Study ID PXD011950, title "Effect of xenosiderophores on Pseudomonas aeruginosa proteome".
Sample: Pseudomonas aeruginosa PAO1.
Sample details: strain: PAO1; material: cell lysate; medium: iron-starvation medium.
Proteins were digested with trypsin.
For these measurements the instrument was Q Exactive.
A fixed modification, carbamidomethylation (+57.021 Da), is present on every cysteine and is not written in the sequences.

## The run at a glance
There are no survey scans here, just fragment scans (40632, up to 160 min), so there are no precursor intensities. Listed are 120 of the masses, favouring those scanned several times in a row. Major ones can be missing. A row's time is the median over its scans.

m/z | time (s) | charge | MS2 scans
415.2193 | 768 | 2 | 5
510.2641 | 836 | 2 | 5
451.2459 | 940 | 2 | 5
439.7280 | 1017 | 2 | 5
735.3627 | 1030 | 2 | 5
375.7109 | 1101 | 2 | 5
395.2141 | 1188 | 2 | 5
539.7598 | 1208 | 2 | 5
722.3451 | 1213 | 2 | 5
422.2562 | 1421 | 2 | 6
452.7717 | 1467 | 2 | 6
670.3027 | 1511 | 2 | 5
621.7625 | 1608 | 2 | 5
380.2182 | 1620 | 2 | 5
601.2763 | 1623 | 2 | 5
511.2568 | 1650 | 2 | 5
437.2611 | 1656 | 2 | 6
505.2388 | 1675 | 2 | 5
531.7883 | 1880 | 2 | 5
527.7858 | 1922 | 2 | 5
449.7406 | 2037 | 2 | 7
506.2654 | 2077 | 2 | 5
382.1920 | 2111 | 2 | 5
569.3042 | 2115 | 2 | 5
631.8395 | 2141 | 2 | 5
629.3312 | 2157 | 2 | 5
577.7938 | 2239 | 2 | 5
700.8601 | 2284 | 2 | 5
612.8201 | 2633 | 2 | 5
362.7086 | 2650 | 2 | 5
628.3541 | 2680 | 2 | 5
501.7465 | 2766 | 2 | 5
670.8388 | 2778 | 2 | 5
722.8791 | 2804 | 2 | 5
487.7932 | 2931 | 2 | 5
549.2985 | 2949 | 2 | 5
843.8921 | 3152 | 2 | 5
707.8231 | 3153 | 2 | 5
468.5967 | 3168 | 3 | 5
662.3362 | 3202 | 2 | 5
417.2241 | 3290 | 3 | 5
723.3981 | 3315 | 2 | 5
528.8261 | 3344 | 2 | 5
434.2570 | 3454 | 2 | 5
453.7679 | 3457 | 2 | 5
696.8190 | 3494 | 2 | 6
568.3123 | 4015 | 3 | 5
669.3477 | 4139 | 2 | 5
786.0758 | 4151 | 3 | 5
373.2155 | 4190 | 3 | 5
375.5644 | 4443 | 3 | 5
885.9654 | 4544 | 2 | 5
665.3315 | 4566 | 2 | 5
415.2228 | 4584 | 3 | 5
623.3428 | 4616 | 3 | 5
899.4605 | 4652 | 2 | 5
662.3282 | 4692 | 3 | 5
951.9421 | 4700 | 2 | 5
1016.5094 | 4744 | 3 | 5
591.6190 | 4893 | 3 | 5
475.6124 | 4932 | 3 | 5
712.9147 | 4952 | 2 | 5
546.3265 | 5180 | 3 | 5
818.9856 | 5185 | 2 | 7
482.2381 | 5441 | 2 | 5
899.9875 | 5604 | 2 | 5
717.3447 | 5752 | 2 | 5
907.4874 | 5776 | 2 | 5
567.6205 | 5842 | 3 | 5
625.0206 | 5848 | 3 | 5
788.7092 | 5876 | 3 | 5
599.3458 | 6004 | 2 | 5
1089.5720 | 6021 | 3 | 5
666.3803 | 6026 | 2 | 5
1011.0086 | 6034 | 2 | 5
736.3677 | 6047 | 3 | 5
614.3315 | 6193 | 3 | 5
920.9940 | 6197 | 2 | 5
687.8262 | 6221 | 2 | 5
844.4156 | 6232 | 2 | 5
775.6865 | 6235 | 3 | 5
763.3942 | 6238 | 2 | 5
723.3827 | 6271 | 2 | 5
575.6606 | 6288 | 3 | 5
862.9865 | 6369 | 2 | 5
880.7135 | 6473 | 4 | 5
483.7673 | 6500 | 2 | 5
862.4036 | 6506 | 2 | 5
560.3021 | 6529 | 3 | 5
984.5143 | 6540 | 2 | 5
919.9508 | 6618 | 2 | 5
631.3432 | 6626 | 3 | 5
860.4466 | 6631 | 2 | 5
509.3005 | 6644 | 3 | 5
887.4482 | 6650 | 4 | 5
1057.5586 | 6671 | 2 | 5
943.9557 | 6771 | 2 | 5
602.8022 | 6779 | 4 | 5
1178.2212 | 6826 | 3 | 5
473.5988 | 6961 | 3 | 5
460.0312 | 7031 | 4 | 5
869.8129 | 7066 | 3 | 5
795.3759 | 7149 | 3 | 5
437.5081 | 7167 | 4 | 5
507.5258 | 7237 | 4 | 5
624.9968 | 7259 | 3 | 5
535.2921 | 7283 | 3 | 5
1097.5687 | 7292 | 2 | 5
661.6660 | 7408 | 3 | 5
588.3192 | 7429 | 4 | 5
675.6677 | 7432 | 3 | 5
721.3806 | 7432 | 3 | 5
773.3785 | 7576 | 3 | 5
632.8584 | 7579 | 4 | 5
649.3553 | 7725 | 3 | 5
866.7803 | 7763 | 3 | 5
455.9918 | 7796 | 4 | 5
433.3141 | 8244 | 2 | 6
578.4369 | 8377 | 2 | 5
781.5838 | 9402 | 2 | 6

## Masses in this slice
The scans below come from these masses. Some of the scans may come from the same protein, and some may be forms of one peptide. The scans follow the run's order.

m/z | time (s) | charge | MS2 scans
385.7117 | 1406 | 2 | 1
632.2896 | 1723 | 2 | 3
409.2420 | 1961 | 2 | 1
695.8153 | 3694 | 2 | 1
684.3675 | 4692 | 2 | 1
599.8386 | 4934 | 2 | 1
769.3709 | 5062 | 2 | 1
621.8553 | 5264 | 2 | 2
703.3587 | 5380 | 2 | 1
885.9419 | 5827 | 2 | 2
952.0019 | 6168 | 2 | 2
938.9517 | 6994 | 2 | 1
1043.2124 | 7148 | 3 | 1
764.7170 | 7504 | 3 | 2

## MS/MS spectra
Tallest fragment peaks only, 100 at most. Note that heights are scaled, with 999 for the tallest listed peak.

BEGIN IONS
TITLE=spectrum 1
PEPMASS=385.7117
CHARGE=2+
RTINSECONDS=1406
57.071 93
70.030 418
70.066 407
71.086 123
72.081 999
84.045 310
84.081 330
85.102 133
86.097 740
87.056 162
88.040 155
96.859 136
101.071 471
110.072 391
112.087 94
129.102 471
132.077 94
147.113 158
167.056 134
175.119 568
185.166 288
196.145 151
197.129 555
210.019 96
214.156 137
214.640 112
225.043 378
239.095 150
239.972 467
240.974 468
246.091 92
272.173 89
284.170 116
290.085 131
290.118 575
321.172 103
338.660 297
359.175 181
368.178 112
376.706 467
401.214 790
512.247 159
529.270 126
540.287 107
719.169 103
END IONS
Interpreted peaks: no ion series assigned
Top candidate: no confident match

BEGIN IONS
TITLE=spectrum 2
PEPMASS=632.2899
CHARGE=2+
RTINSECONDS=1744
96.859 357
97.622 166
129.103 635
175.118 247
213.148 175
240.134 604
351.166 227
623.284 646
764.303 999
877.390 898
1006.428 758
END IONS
Interpreted peaks: 175.118 (y1+ +R) | 764.303 (y6+) | 877.390 (y7+ +I) | 1006.428 (y8+ +E) | 240.134 (b2-H2O+) | 623.284 (p-H2O++)
Top candidate: EKEISEDEER
Confidence: probable

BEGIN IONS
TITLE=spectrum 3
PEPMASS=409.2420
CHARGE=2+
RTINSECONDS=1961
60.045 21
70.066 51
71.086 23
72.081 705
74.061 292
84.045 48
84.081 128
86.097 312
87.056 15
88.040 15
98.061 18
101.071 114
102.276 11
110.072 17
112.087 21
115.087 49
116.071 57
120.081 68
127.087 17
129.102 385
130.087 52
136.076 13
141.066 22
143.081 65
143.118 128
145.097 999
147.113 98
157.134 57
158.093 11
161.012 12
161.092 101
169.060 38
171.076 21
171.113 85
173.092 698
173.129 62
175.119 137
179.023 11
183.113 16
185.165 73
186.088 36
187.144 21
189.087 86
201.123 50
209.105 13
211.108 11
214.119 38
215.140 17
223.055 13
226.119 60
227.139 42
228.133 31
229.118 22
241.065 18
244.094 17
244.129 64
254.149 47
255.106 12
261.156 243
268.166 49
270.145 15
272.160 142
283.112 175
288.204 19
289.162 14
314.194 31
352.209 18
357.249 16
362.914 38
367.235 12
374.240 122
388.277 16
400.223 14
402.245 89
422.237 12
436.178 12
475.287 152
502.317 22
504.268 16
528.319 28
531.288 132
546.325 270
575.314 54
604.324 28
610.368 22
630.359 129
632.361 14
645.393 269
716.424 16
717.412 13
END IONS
Interpreted peaks: 147.113 (y1+ +K) | 261.156 (y2+ +N) | 374.240 (y3+ +L) | 475.287 (y4+ +T) | 546.325 (y5+ +A) | 645.393 (y6+ +V) | 716.424 (y7+ +A) | 173.092 (b2+ +TA) | 272.160 (b3+ +V) | 129.102 (y1-H2O+) | 130.087 (y1-NH3+) | 244.129 (y2-NH3+) | 528.319 (y5-H2O+) | 314.194 (y6-H2O++) | 254.149 (b3-H2O+) | 74.061 (a1+) | 145.097 (a2+) | 143.118 (internal-AV-CO) | 171.113 (internal-AV) | 187.144 (internal-TL-CO) | 215.140 (internal-TL) | 228.133 (internal-LN) | 72.081 (imm. V) | 84.081 (imm. K-NH3) | 86.097 (imm. L/I) | 87.056 (imm. N)
Top candidate: TAVATLNK
Confidence: confident

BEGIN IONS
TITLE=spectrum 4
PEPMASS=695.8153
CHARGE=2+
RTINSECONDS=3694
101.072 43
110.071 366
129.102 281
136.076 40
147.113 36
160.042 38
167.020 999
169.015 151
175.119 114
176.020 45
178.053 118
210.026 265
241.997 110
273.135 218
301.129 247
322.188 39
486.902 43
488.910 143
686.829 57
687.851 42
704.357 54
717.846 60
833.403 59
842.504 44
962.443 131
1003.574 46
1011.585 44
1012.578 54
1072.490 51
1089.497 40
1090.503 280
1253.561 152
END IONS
Interpreted peaks: 175.119 (y1+ +R) | 704.357 (y6+) | 833.403 (y7+ +E) | 962.443 (y8+ +E) | 1090.503 (y9+ +Q) | 1253.561 (y10+ +Y) | 301.129 (b2+ +HY) | 1072.490 (y9-H2O+) | 273.135 (a2+) | 101.072 (imm. Q) | 110.071 (imm. H) | 136.076 (imm. Y)
Top candidate: HYQEEAEELSR
Confidence: confident

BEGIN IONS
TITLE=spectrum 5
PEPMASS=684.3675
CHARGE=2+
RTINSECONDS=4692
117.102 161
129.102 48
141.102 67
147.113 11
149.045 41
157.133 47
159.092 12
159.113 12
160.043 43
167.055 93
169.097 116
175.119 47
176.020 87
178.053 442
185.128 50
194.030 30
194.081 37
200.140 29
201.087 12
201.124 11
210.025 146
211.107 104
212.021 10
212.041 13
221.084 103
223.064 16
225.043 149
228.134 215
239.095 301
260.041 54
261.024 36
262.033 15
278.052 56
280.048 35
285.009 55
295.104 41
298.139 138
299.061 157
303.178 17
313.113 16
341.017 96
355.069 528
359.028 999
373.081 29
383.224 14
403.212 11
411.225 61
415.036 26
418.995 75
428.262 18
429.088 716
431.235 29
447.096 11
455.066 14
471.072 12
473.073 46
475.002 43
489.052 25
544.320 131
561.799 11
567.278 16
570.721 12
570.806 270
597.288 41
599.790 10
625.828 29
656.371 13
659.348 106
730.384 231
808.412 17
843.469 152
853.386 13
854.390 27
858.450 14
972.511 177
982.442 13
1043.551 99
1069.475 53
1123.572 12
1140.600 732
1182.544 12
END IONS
Interpreted peaks: 175.119 (y1+ +R) | 303.178 (y2+ +Q) | 431.235 (y3+ +Q) | 544.320 (y4+ +L) | 659.348 (y5+ +D) | 730.384 (y6+ +A) | 843.469 (y7+ +L) | 972.511 (y8+ +E) | 1043.551 (y9+ +A) | 1140.600 (y10+ +P) | 570.806 (y10++) | 228.134 (b2+ +VQ) | 1123.572 (y10-NH3+) | 561.799 (y10-H2O++) | 625.828 (y11-H2O++) | 211.107 (b2-NH3+) | 200.140 (a2+) | 298.139 (internal-PAE) | 411.225 (internal-PAEL) | 597.288 (internal-PAELAD)
Top candidate: VQPAELADLQQR
Confidence: confident

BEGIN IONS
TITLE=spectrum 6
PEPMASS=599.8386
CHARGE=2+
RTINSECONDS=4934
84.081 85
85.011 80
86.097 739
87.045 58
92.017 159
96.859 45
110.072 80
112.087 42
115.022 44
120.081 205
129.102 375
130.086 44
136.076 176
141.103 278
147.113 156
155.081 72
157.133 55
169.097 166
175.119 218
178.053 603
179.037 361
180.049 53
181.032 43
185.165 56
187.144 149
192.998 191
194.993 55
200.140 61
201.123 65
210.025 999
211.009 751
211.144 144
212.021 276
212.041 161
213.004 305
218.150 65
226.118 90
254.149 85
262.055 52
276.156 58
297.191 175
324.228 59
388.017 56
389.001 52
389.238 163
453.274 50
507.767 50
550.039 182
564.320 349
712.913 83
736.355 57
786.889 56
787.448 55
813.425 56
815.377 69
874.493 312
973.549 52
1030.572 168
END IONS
Interpreted peaks: 147.113 (y1+ +K) | 218.150 (y2+ +A) | 787.448 (y7+) | 874.493 (y8+ +S) | 973.549 (y9+ +V) | 1030.572 (y10+ +G) | 564.320 (y11++ +P) | 169.097 (b2+ +AP) | 226.118 (b3+ +G) | 129.102 (y1-H2O+) | 130.086 (y1-NH3+) | 200.140 (y2-H2O+) | 201.123 (y2-NH3+) | 141.103 (a2+) | 254.149 (internal-PGV) | 84.081 (imm. K-NH3) | 86.097 (imm. L/I)
Top candidate: APGVSVEEIVAK
Confidence: confident

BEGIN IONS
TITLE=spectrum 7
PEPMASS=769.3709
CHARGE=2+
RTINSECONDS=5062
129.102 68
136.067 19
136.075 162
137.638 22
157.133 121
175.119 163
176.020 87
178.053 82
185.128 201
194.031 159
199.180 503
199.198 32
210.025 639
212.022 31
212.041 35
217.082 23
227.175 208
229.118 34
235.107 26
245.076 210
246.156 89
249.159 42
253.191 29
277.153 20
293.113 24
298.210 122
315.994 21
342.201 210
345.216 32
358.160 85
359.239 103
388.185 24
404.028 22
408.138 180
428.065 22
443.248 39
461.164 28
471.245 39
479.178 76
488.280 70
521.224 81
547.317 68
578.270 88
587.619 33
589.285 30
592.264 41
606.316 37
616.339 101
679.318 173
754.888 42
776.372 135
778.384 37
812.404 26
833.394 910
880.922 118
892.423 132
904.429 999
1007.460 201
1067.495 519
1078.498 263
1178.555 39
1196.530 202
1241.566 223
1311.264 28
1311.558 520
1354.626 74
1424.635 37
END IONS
Interpreted peaks: 175.119 (y1+ +R) | 246.156 (y2+ +A) | 359.239 (y3+ +L) | 488.280 (y4+ +E) | 616.339 (y5+ +Q) | 776.372 (y6+ +C) | 833.394 (y7+ +G) | 904.429 (y8+ +A) | 1067.495 (y9+ +Y) | 1196.530 (y10+ +E) | 1311.558 (y11+ +D) | 1424.635 (y12+ +L) | 227.175 (b2+ +LL) | 342.201 (b3+ +D) | 471.245 (b4+ +E) | 199.180 (a2+) | 443.248 (a4+) | 157.133 (internal-LA-CO) | 185.128 (internal-LA) | 217.082 (internal-DE-CO) | 229.118 (internal-LD) | 235.107 (internal-YA) | 245.076 (internal-DE) | 293.113 (internal-EY) | 358.160 (internal-LDE) | 408.138 (internal-DEY) | 479.178 (internal-DEYA) | 521.224 (internal-LDEY) | 136.075 (imm. Y)
Top candidate: LLDEYAGCQELAR
Confidence: confident

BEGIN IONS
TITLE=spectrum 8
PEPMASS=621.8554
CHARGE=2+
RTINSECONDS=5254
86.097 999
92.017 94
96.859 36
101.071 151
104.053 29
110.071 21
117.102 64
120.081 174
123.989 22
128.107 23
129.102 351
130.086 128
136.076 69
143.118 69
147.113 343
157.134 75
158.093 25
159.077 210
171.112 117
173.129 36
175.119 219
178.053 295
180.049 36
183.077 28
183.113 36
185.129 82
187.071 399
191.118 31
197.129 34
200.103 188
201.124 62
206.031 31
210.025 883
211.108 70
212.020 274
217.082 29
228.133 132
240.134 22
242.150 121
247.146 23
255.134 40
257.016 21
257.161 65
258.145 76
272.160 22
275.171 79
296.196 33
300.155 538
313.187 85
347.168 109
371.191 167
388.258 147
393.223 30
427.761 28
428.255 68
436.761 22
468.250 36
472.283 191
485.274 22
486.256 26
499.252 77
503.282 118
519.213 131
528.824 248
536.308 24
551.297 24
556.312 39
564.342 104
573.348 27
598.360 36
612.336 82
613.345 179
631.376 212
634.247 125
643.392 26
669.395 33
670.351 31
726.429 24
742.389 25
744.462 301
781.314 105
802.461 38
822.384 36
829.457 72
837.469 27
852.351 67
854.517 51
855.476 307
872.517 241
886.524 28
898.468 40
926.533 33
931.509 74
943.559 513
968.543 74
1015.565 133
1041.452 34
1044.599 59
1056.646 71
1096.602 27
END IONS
Interpreted peaks: 147.113 (y1+ +K) | 275.171 (y2+ +Q) | 388.258 (y3+ +L) | 503.282 (y4+ +D) | 631.376 (y5+ +K) | 744.462 (y6+ +L) | 872.517 (y7+ +Q) | 436.761 (y7++) | 943.559 (y8+ +A) | 472.283 (y8++) | 1056.646 (y9+ +L) | 528.824 (y9++) | 564.342 (y10++ +A) | 187.071 (b2+ +DA) | 300.155 (b3+ +L) | 371.191 (b4+ +A) | 499.252 (b5+ +Q) | 612.336 (b6+ +L) | 968.543 (b9+ +KDL) | 1096.602 (b10+ +Q) | 129.102 (y1-H2O+) | 130.086 (y1-NH3+) | 257.161 (y2-H2O+) | 258.145 (y2-NH3+) | 485.274 (y4-H2O+) | 486.256 (y4-NH3+) | 854.517 (y7-H2O+) | 427.761 (y7-H2O++) | 428.255 (y7-NH3++) | 926.533 (y8-NH3+) | 159.077 (a2+) | 272.160 (a3+) | 613.345 (p-NH3++) | 157.134 (internal-AL-CO) | 185.129 (internal-AL) | 200.103 (internal-AQ) | 242.150 (internal-QL) | 313.187 (internal-LAQ) | 86.097 (imm. L/I) | 101.071 (imm. Q)
Top candidate: DALAQLKDLQK
Confidence: confident

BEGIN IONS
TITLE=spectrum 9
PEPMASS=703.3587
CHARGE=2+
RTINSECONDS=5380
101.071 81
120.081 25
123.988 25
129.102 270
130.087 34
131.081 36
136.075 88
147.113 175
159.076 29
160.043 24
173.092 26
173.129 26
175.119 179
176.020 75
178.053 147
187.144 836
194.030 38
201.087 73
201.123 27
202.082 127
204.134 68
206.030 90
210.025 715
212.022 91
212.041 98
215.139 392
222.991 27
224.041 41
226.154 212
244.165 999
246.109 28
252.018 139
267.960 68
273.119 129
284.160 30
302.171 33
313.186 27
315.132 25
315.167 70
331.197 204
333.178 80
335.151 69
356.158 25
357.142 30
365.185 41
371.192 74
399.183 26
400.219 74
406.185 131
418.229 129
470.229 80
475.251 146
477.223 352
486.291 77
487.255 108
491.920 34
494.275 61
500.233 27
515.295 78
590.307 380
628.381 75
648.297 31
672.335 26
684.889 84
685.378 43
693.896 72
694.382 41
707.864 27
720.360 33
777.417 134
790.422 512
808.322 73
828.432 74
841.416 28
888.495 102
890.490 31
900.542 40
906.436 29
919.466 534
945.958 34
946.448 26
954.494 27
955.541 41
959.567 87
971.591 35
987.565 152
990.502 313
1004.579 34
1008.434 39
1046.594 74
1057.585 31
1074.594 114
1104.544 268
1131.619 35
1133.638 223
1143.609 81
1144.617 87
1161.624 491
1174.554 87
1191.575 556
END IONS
Interpreted peaks: 175.119 (y1+ +R) | 335.151 (y2+ +C) | 406.185 (y3+ +A) | 477.223 (y4+ +A) | 590.307 (y5+ +L) | 790.422 (y7+ +SL) | 919.466 (y8+ +E) | 990.502 (y9+ +A) | 1104.544 (y10+ +N) | 1191.575 (y11+ +S) | 215.139 (b2+ +TL) | 302.171 (b3+ +S) | 487.255 (b5+ +NA) | 1174.554 (y11-NH3+) | 284.160 (b3-H2O+) | 399.183 (b4-NH3+) | 470.229 (b5-NH3+) | 187.144 (a2+) | 273.119 (internal-SNA) | 315.132 (internal-NAE) | 315.167 (internal-LSN)
Top candidate: TLSNAESLLAACR
Confidence: confident
Apparently also in the isolation window: SASIRIPYVSSPK/2 at m/z 702.90, with 147.113 (y1+) | 159.076 (b2+) | 244.165 (y2+) | 246.109 (b3+) | 331.197 (y3+) | 418.229 (y4+) | 515.295 (b5+) | 628.381 (b6+) | 777.417 (y7+) | 888.495 (b8+) | 987.565 (b9+) | 1046.594 (y9+) | 1074.594 (b10+) | 1161.624 (b11+)

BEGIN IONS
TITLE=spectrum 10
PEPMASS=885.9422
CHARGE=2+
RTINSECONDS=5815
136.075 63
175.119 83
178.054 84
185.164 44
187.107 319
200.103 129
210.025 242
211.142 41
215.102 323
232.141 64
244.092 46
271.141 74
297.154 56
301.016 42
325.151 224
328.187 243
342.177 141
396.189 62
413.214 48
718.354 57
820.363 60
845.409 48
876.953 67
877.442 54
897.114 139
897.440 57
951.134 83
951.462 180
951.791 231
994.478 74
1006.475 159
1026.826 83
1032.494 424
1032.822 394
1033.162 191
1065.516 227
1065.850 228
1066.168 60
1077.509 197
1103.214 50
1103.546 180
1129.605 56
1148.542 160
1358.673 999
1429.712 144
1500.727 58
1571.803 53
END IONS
Interpreted peaks: 175.119 (y1+ +R) | 820.363 (y6+) | 1006.475 (y8+ +SV) | 1077.509 (y9+ +A) | 1148.542 (y10+ +A) | 1358.673 (y12+ +PL) | 1429.712 (y13+ +A) | 1571.803 (y15+ +AA) | 200.103 (b2+ +QA) | 271.141 (b3+ +A) | 342.177 (b4+ +A) | 413.214 (b5+ +A) | 325.151 (b4-NH3+) | 396.189 (b5-NH3+) | 877.442 (p-NH3++)
Top candidate: QAAAAPLAASVEQEMQR
Confidence: confident

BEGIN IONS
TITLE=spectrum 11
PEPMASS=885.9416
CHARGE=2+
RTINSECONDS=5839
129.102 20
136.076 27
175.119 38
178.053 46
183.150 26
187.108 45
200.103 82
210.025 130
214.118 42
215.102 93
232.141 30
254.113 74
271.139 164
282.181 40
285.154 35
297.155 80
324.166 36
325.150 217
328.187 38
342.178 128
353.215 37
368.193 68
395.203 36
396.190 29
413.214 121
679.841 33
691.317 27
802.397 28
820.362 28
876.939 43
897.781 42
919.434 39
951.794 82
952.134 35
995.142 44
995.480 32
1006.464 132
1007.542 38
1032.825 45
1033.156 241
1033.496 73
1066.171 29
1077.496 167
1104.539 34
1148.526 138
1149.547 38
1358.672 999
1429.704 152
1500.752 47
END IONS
The same precursor as scan 10 and at about the same time. Shared peaks include that scan's b5+, y1+, y6+, y8+, y9+, y10+, y12+ and y13+.
Interpreted peaks: 175.119 (y1+ +R) | 691.317 (y5+) | 820.362 (y6+ +E) | 919.434 (y7+ +V) | 1006.464 (y8+ +S) | 1077.496 (y9+ +A) | 1148.526 (y10+ +A) | 1358.672 (y12+ +PL) | 679.841 (y12++) | 1429.704 (y13+ +A) | 1500.752 (y14+ +A) | 200.103 (b2+ +QA) | 271.139 (b3+ +A) | 342.178 (b4+ +A) | 413.214 (b5+ +A) | 254.113 (b3-NH3+) | 324.166 (b4-H2O+) | 325.150 (b4-NH3+) | 395.203 (b5-H2O+) | 396.190 (b5-NH3+) | 876.939 (p-H2O++) | 187.108 (internal-SV) | 214.118 (internal-AAA) | 282.181 (internal-APL) | 285.154 (internal-AAAA) | 353.215 (internal-AAPL)
Top candidate: QAAAAPLAASVEQEMQR
Confidence: confident

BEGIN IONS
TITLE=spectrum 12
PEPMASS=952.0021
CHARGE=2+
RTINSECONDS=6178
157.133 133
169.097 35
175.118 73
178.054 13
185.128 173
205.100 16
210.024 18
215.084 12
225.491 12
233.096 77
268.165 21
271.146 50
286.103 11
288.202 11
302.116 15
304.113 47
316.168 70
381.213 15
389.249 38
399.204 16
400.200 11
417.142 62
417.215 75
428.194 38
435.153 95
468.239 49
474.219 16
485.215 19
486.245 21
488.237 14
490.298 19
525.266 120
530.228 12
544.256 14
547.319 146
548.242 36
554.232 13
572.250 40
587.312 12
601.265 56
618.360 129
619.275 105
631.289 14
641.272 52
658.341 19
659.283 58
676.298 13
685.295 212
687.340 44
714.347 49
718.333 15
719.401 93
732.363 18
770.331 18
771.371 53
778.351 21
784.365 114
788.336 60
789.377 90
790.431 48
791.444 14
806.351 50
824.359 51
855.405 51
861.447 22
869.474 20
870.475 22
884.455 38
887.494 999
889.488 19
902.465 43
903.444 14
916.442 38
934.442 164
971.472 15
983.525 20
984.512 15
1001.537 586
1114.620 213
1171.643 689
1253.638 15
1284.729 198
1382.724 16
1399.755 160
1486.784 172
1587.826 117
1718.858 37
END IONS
Interpreted peaks: 175.118 (y1+ +R) | 288.202 (y2+ +I) | 389.249 (y3+ +T) | 490.298 (y4+ +T) | 547.319 (y5+ +G) | 618.360 (y6+ +A) | 719.401 (y7+ +T) | 790.431 (y8+ +A) | 887.494 (y9+ +P) | 1001.537 (y10+ +N) | 1114.620 (y11+ +L) | 1171.643 (y12+ +G) | 1284.729 (y13+ +L) | 1399.755 (y14+ +D) | 1486.784 (y15+ +S) | 1587.826 (y16+ +T) | 1718.858 (y17+ +M) | 185.128 (b2+ +AI) | 316.168 (b3+ +M) | 417.215 (b4+ +T) | 619.275 (b6+ +SD) | 732.363 (b7+ +L) | 789.377 (b8+ +G) | 902.465 (b9+ +L) | 869.474 (y9-H2O+) | 870.475 (y9-NH3+) | 983.525 (y10-H2O+) | 984.512 (y10-NH3+) | 1382.724 (y14-NH3+) | 399.204 (b4-H2O+) | 486.245 (b5-H2O+) | 601.265 (b6-H2O+) | 714.347 (b7-H2O+) | 771.371 (b8-H2O+) | 884.455 (b9-H2O+) | 157.133 (a2+) | 169.097 (internal-PA) | 205.100 (internal-MT-CO) | 215.084 (internal-MT-H2O) | 233.096 (internal-MT) | 286.103 (internal-TSD-H2O) | 304.113 (internal-TSD) | 435.153 (internal-MTSD)
Top candidate: AIMTSDLGLNPATAGTTIR
Confidence: confident

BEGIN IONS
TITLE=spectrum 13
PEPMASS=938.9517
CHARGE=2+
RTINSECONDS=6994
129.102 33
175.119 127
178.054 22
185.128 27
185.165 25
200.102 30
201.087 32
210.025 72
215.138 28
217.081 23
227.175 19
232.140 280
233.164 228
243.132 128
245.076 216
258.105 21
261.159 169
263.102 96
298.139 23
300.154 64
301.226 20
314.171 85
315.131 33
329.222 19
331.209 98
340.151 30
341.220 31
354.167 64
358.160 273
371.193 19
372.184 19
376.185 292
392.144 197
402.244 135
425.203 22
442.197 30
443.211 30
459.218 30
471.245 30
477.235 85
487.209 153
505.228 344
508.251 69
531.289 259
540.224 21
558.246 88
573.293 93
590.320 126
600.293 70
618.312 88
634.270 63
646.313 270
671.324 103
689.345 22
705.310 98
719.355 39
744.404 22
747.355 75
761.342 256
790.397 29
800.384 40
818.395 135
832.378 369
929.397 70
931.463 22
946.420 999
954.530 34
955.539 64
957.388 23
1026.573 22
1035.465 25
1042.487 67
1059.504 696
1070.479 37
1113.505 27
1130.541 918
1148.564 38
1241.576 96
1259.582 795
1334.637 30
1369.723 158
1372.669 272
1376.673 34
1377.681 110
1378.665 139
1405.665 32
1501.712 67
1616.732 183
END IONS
Interpreted peaks: 175.119 (y1+ +R) | 232.140 (y2+ +G) | 331.209 (y3+ +V) | 402.244 (y4+ +A) | 531.289 (y5+ +E) | 646.313 (y6+ +D) | 761.342 (y7+ +D) | 832.378 (y8+ +A) | 946.420 (y9+ +N) | 1059.504 (y10+ +L) | 1130.541 (y11+ +A) | 1259.582 (y12+ +E) | 1372.669 (y13+ +L) | 1501.712 (y14+ +E) | 1616.732 (y15+ +D) | 261.159 (b2+ +LF) | 376.185 (b3+ +D) | 505.228 (b4+ +E) | 618.312 (b5+ +L) | 747.355 (b6+ +E) | 818.395 (b7+ +A) | 929.397 (y9-NH3+) | 1042.487 (y10-NH3+) | 1113.505 (y11-NH3+) | 1241.576 (y12-H2O+) | 800.384 (b7-H2O+) | 233.164 (a2+) | 477.235 (a4+) | 590.320 (a5+) | 719.355 (a6+) | 790.397 (a7+) | 185.128 (internal-AL) | 201.087 (internal-EA) | 215.138 (internal-EL-CO) | 217.081 (internal-DE-CO) | 243.132 (internal-EL) | 245.076 (internal-DE) | 263.102 (internal-FD) | 300.154 (internal-EAV) | 314.171 (internal-LEA) | 340.151 (internal-DEL-H2O) | 358.160 (internal-DEL) | 392.144 (internal-FDE) | 443.211 (internal-ELEA)
Top candidate: LFDELEALNADDEAVGR
Confidence: confident

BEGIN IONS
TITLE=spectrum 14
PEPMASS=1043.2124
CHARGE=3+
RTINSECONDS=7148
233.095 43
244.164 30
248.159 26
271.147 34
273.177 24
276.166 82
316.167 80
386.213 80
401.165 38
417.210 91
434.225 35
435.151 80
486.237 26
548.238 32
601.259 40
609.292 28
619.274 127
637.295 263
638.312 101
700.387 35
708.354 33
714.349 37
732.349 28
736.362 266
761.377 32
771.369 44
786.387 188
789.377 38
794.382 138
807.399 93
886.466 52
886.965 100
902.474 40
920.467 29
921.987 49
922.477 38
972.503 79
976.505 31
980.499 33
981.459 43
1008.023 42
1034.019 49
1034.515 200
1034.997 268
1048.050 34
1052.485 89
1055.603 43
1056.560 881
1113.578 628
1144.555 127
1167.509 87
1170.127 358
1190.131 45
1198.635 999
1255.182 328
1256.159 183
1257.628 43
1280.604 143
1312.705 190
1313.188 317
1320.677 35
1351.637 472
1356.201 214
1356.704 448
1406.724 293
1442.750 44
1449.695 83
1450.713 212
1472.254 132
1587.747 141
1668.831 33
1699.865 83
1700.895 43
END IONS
Compared with scan 12, the neutral mass is about 1224.63 Da heavier. Shared peaks include scan 12's b3+, b4+, b6+, b7+, b8+ and b9+.
Interpreted peaks: 276.166 (y2+ +TR) | 1144.555 (y10+) | 886.466 (y16++) | 921.987 (y17++ +A) | 972.503 (y18++ +T) | 1008.023 (y19++ +A) | 1056.560 (y20++ +P) | 1170.127 (y22++ +LN) | 1198.635 (y23++ +G) | 1255.182 (y24++ +L) | 1312.705 (y25++ +D) | 1356.201 (y26++ +S) | 1406.724 (y27++ +T) | 1472.254 (y28++ +M) | 316.167 (b3+ +AIM) | 417.210 (b4+ +T) | 619.274 (b6+ +SD) | 732.349 (b7+ +L) | 789.377 (b8+ +G) | 902.474 (b9+ +L) | 1113.578 (b11+ +NP) | 1356.704 (b14+ +ATA) | 1048.050 (y20-NH3++) | 1190.131 (y23-NH3++) | 486.237 (b5-H2O+) | 601.259 (b6-H2O+) | 714.349 (b7-H2O+) | 771.369 (b8-H2O+) | 233.095 (internal-MT) | 435.151 (internal-MTSD) | 886.965 (y16++ 13C)
Top candidate: AIMTSDLGLNPATAGTTIRVPMPALTEETR
Confidence: confident
Apparently also in the isolation window: VGDEVHVALDAVEDGFGETK/2 at m/z 1044.00, with 248.159 (y2+) | 401.165 (b4+) | 434.225 (y4+) | 637.295 (b6+) | 638.312 (y6+) | 736.362 (b7+) | 807.399 (b8+) | 1052.485 (y10+) | 1167.509 (y11+) | 1280.604 (y12+) | 1351.637 (y13+)

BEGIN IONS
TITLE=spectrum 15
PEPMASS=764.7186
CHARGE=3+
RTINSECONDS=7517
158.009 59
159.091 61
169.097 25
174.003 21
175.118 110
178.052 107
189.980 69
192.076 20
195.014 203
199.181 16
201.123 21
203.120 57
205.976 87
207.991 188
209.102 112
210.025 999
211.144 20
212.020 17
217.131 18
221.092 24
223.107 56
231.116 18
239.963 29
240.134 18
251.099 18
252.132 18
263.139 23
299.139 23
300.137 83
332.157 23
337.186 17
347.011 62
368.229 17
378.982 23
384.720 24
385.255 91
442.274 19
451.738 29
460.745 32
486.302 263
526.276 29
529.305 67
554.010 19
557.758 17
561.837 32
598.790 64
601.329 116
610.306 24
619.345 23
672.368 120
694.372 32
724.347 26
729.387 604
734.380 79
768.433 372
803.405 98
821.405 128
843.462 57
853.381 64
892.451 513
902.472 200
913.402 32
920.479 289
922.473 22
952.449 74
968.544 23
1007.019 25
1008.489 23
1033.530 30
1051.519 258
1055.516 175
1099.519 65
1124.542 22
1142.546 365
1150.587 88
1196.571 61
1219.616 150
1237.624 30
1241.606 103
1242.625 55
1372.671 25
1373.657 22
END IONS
Interpreted peaks: 175.118 (y1+ +R) | 385.255 (y3+ +PL) | 486.302 (y4+ +T) | 601.329 (y5+ +D) | 672.368 (y6+ +A) | 729.387 (y7+ +G) | 892.451 (y8+ +Y) | 1055.516 (y9+ +Y) | 1142.546 (y10+ +S) | 1241.606 (y11+ +V) | 209.102 (b2+ +AH) | 734.380 (b7+) | 821.405 (b8+ +S) | 920.479 (b9+ +V) | 460.745 (b9++) | 1051.519 (b10+ +M) | 1150.587 (b11+ +V) | 1237.624 (b12+ +S) | 368.229 (y3-NH3+) | 1124.542 (y10-H2O+) | 803.405 (b8-H2O+) | 902.472 (b9-H2O+) | 451.738 (b9-H2O++) | 1219.616 (b12-H2O+) | 610.306 (b12-H2O++) | 201.123 (internal-SI) | 203.120 (internal-VM-CO) | 211.144 (internal-PL) | 221.092 (internal-YG) | 231.116 (internal-VM)
Top candidate: AHPSILDSVMVSYYGADTPLR
Confidence: confident

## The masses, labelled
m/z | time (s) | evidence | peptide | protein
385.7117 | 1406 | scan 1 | no label | -
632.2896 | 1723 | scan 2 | EKEISEDEER | frr
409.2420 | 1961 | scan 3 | TAVATLNK | recN
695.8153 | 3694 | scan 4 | HYQEEAEELSR | recN
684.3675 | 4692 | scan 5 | VQPAELADLQQR | recN
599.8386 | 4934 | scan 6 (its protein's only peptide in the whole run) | APGVSVEEIVAK | dhcB (rests on one peptide)
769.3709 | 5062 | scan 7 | LLDEYAGCQELAR | recN
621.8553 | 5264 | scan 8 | DALAQLKDLQK | frr
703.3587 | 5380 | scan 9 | TLSNAESLLAACR | recN
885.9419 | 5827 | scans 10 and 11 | QAAAAPLAASVEQEMQR | recN
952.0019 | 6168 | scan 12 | AIMTSDLGLNPATAGTTIR | frr
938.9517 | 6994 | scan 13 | LFDELEALNADDEAVGR | recN
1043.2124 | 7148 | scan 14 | AIMTSDLGLNPATAGTTIRVPMPALTEETR | frr
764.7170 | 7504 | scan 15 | AHPSILDSVMVSYYGADTPLR | frr

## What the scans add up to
- Scans 2, 8, 12, 14 and 15: 5 peptides of Ribosome-recycling factor (frr, O82853). These scans cover residues 32-52, 81-110 and 134-154 of its 185 residues.
- Scans 3, 4, 5, 7, 9, 10, 11 and 13: 7 peptides of DNA repair protein RecN (recN, Q9HV41). These scans cover residues 145-157, 216-228, 317-345, 356-366, 369-385 and 517-524 of its 558 residues.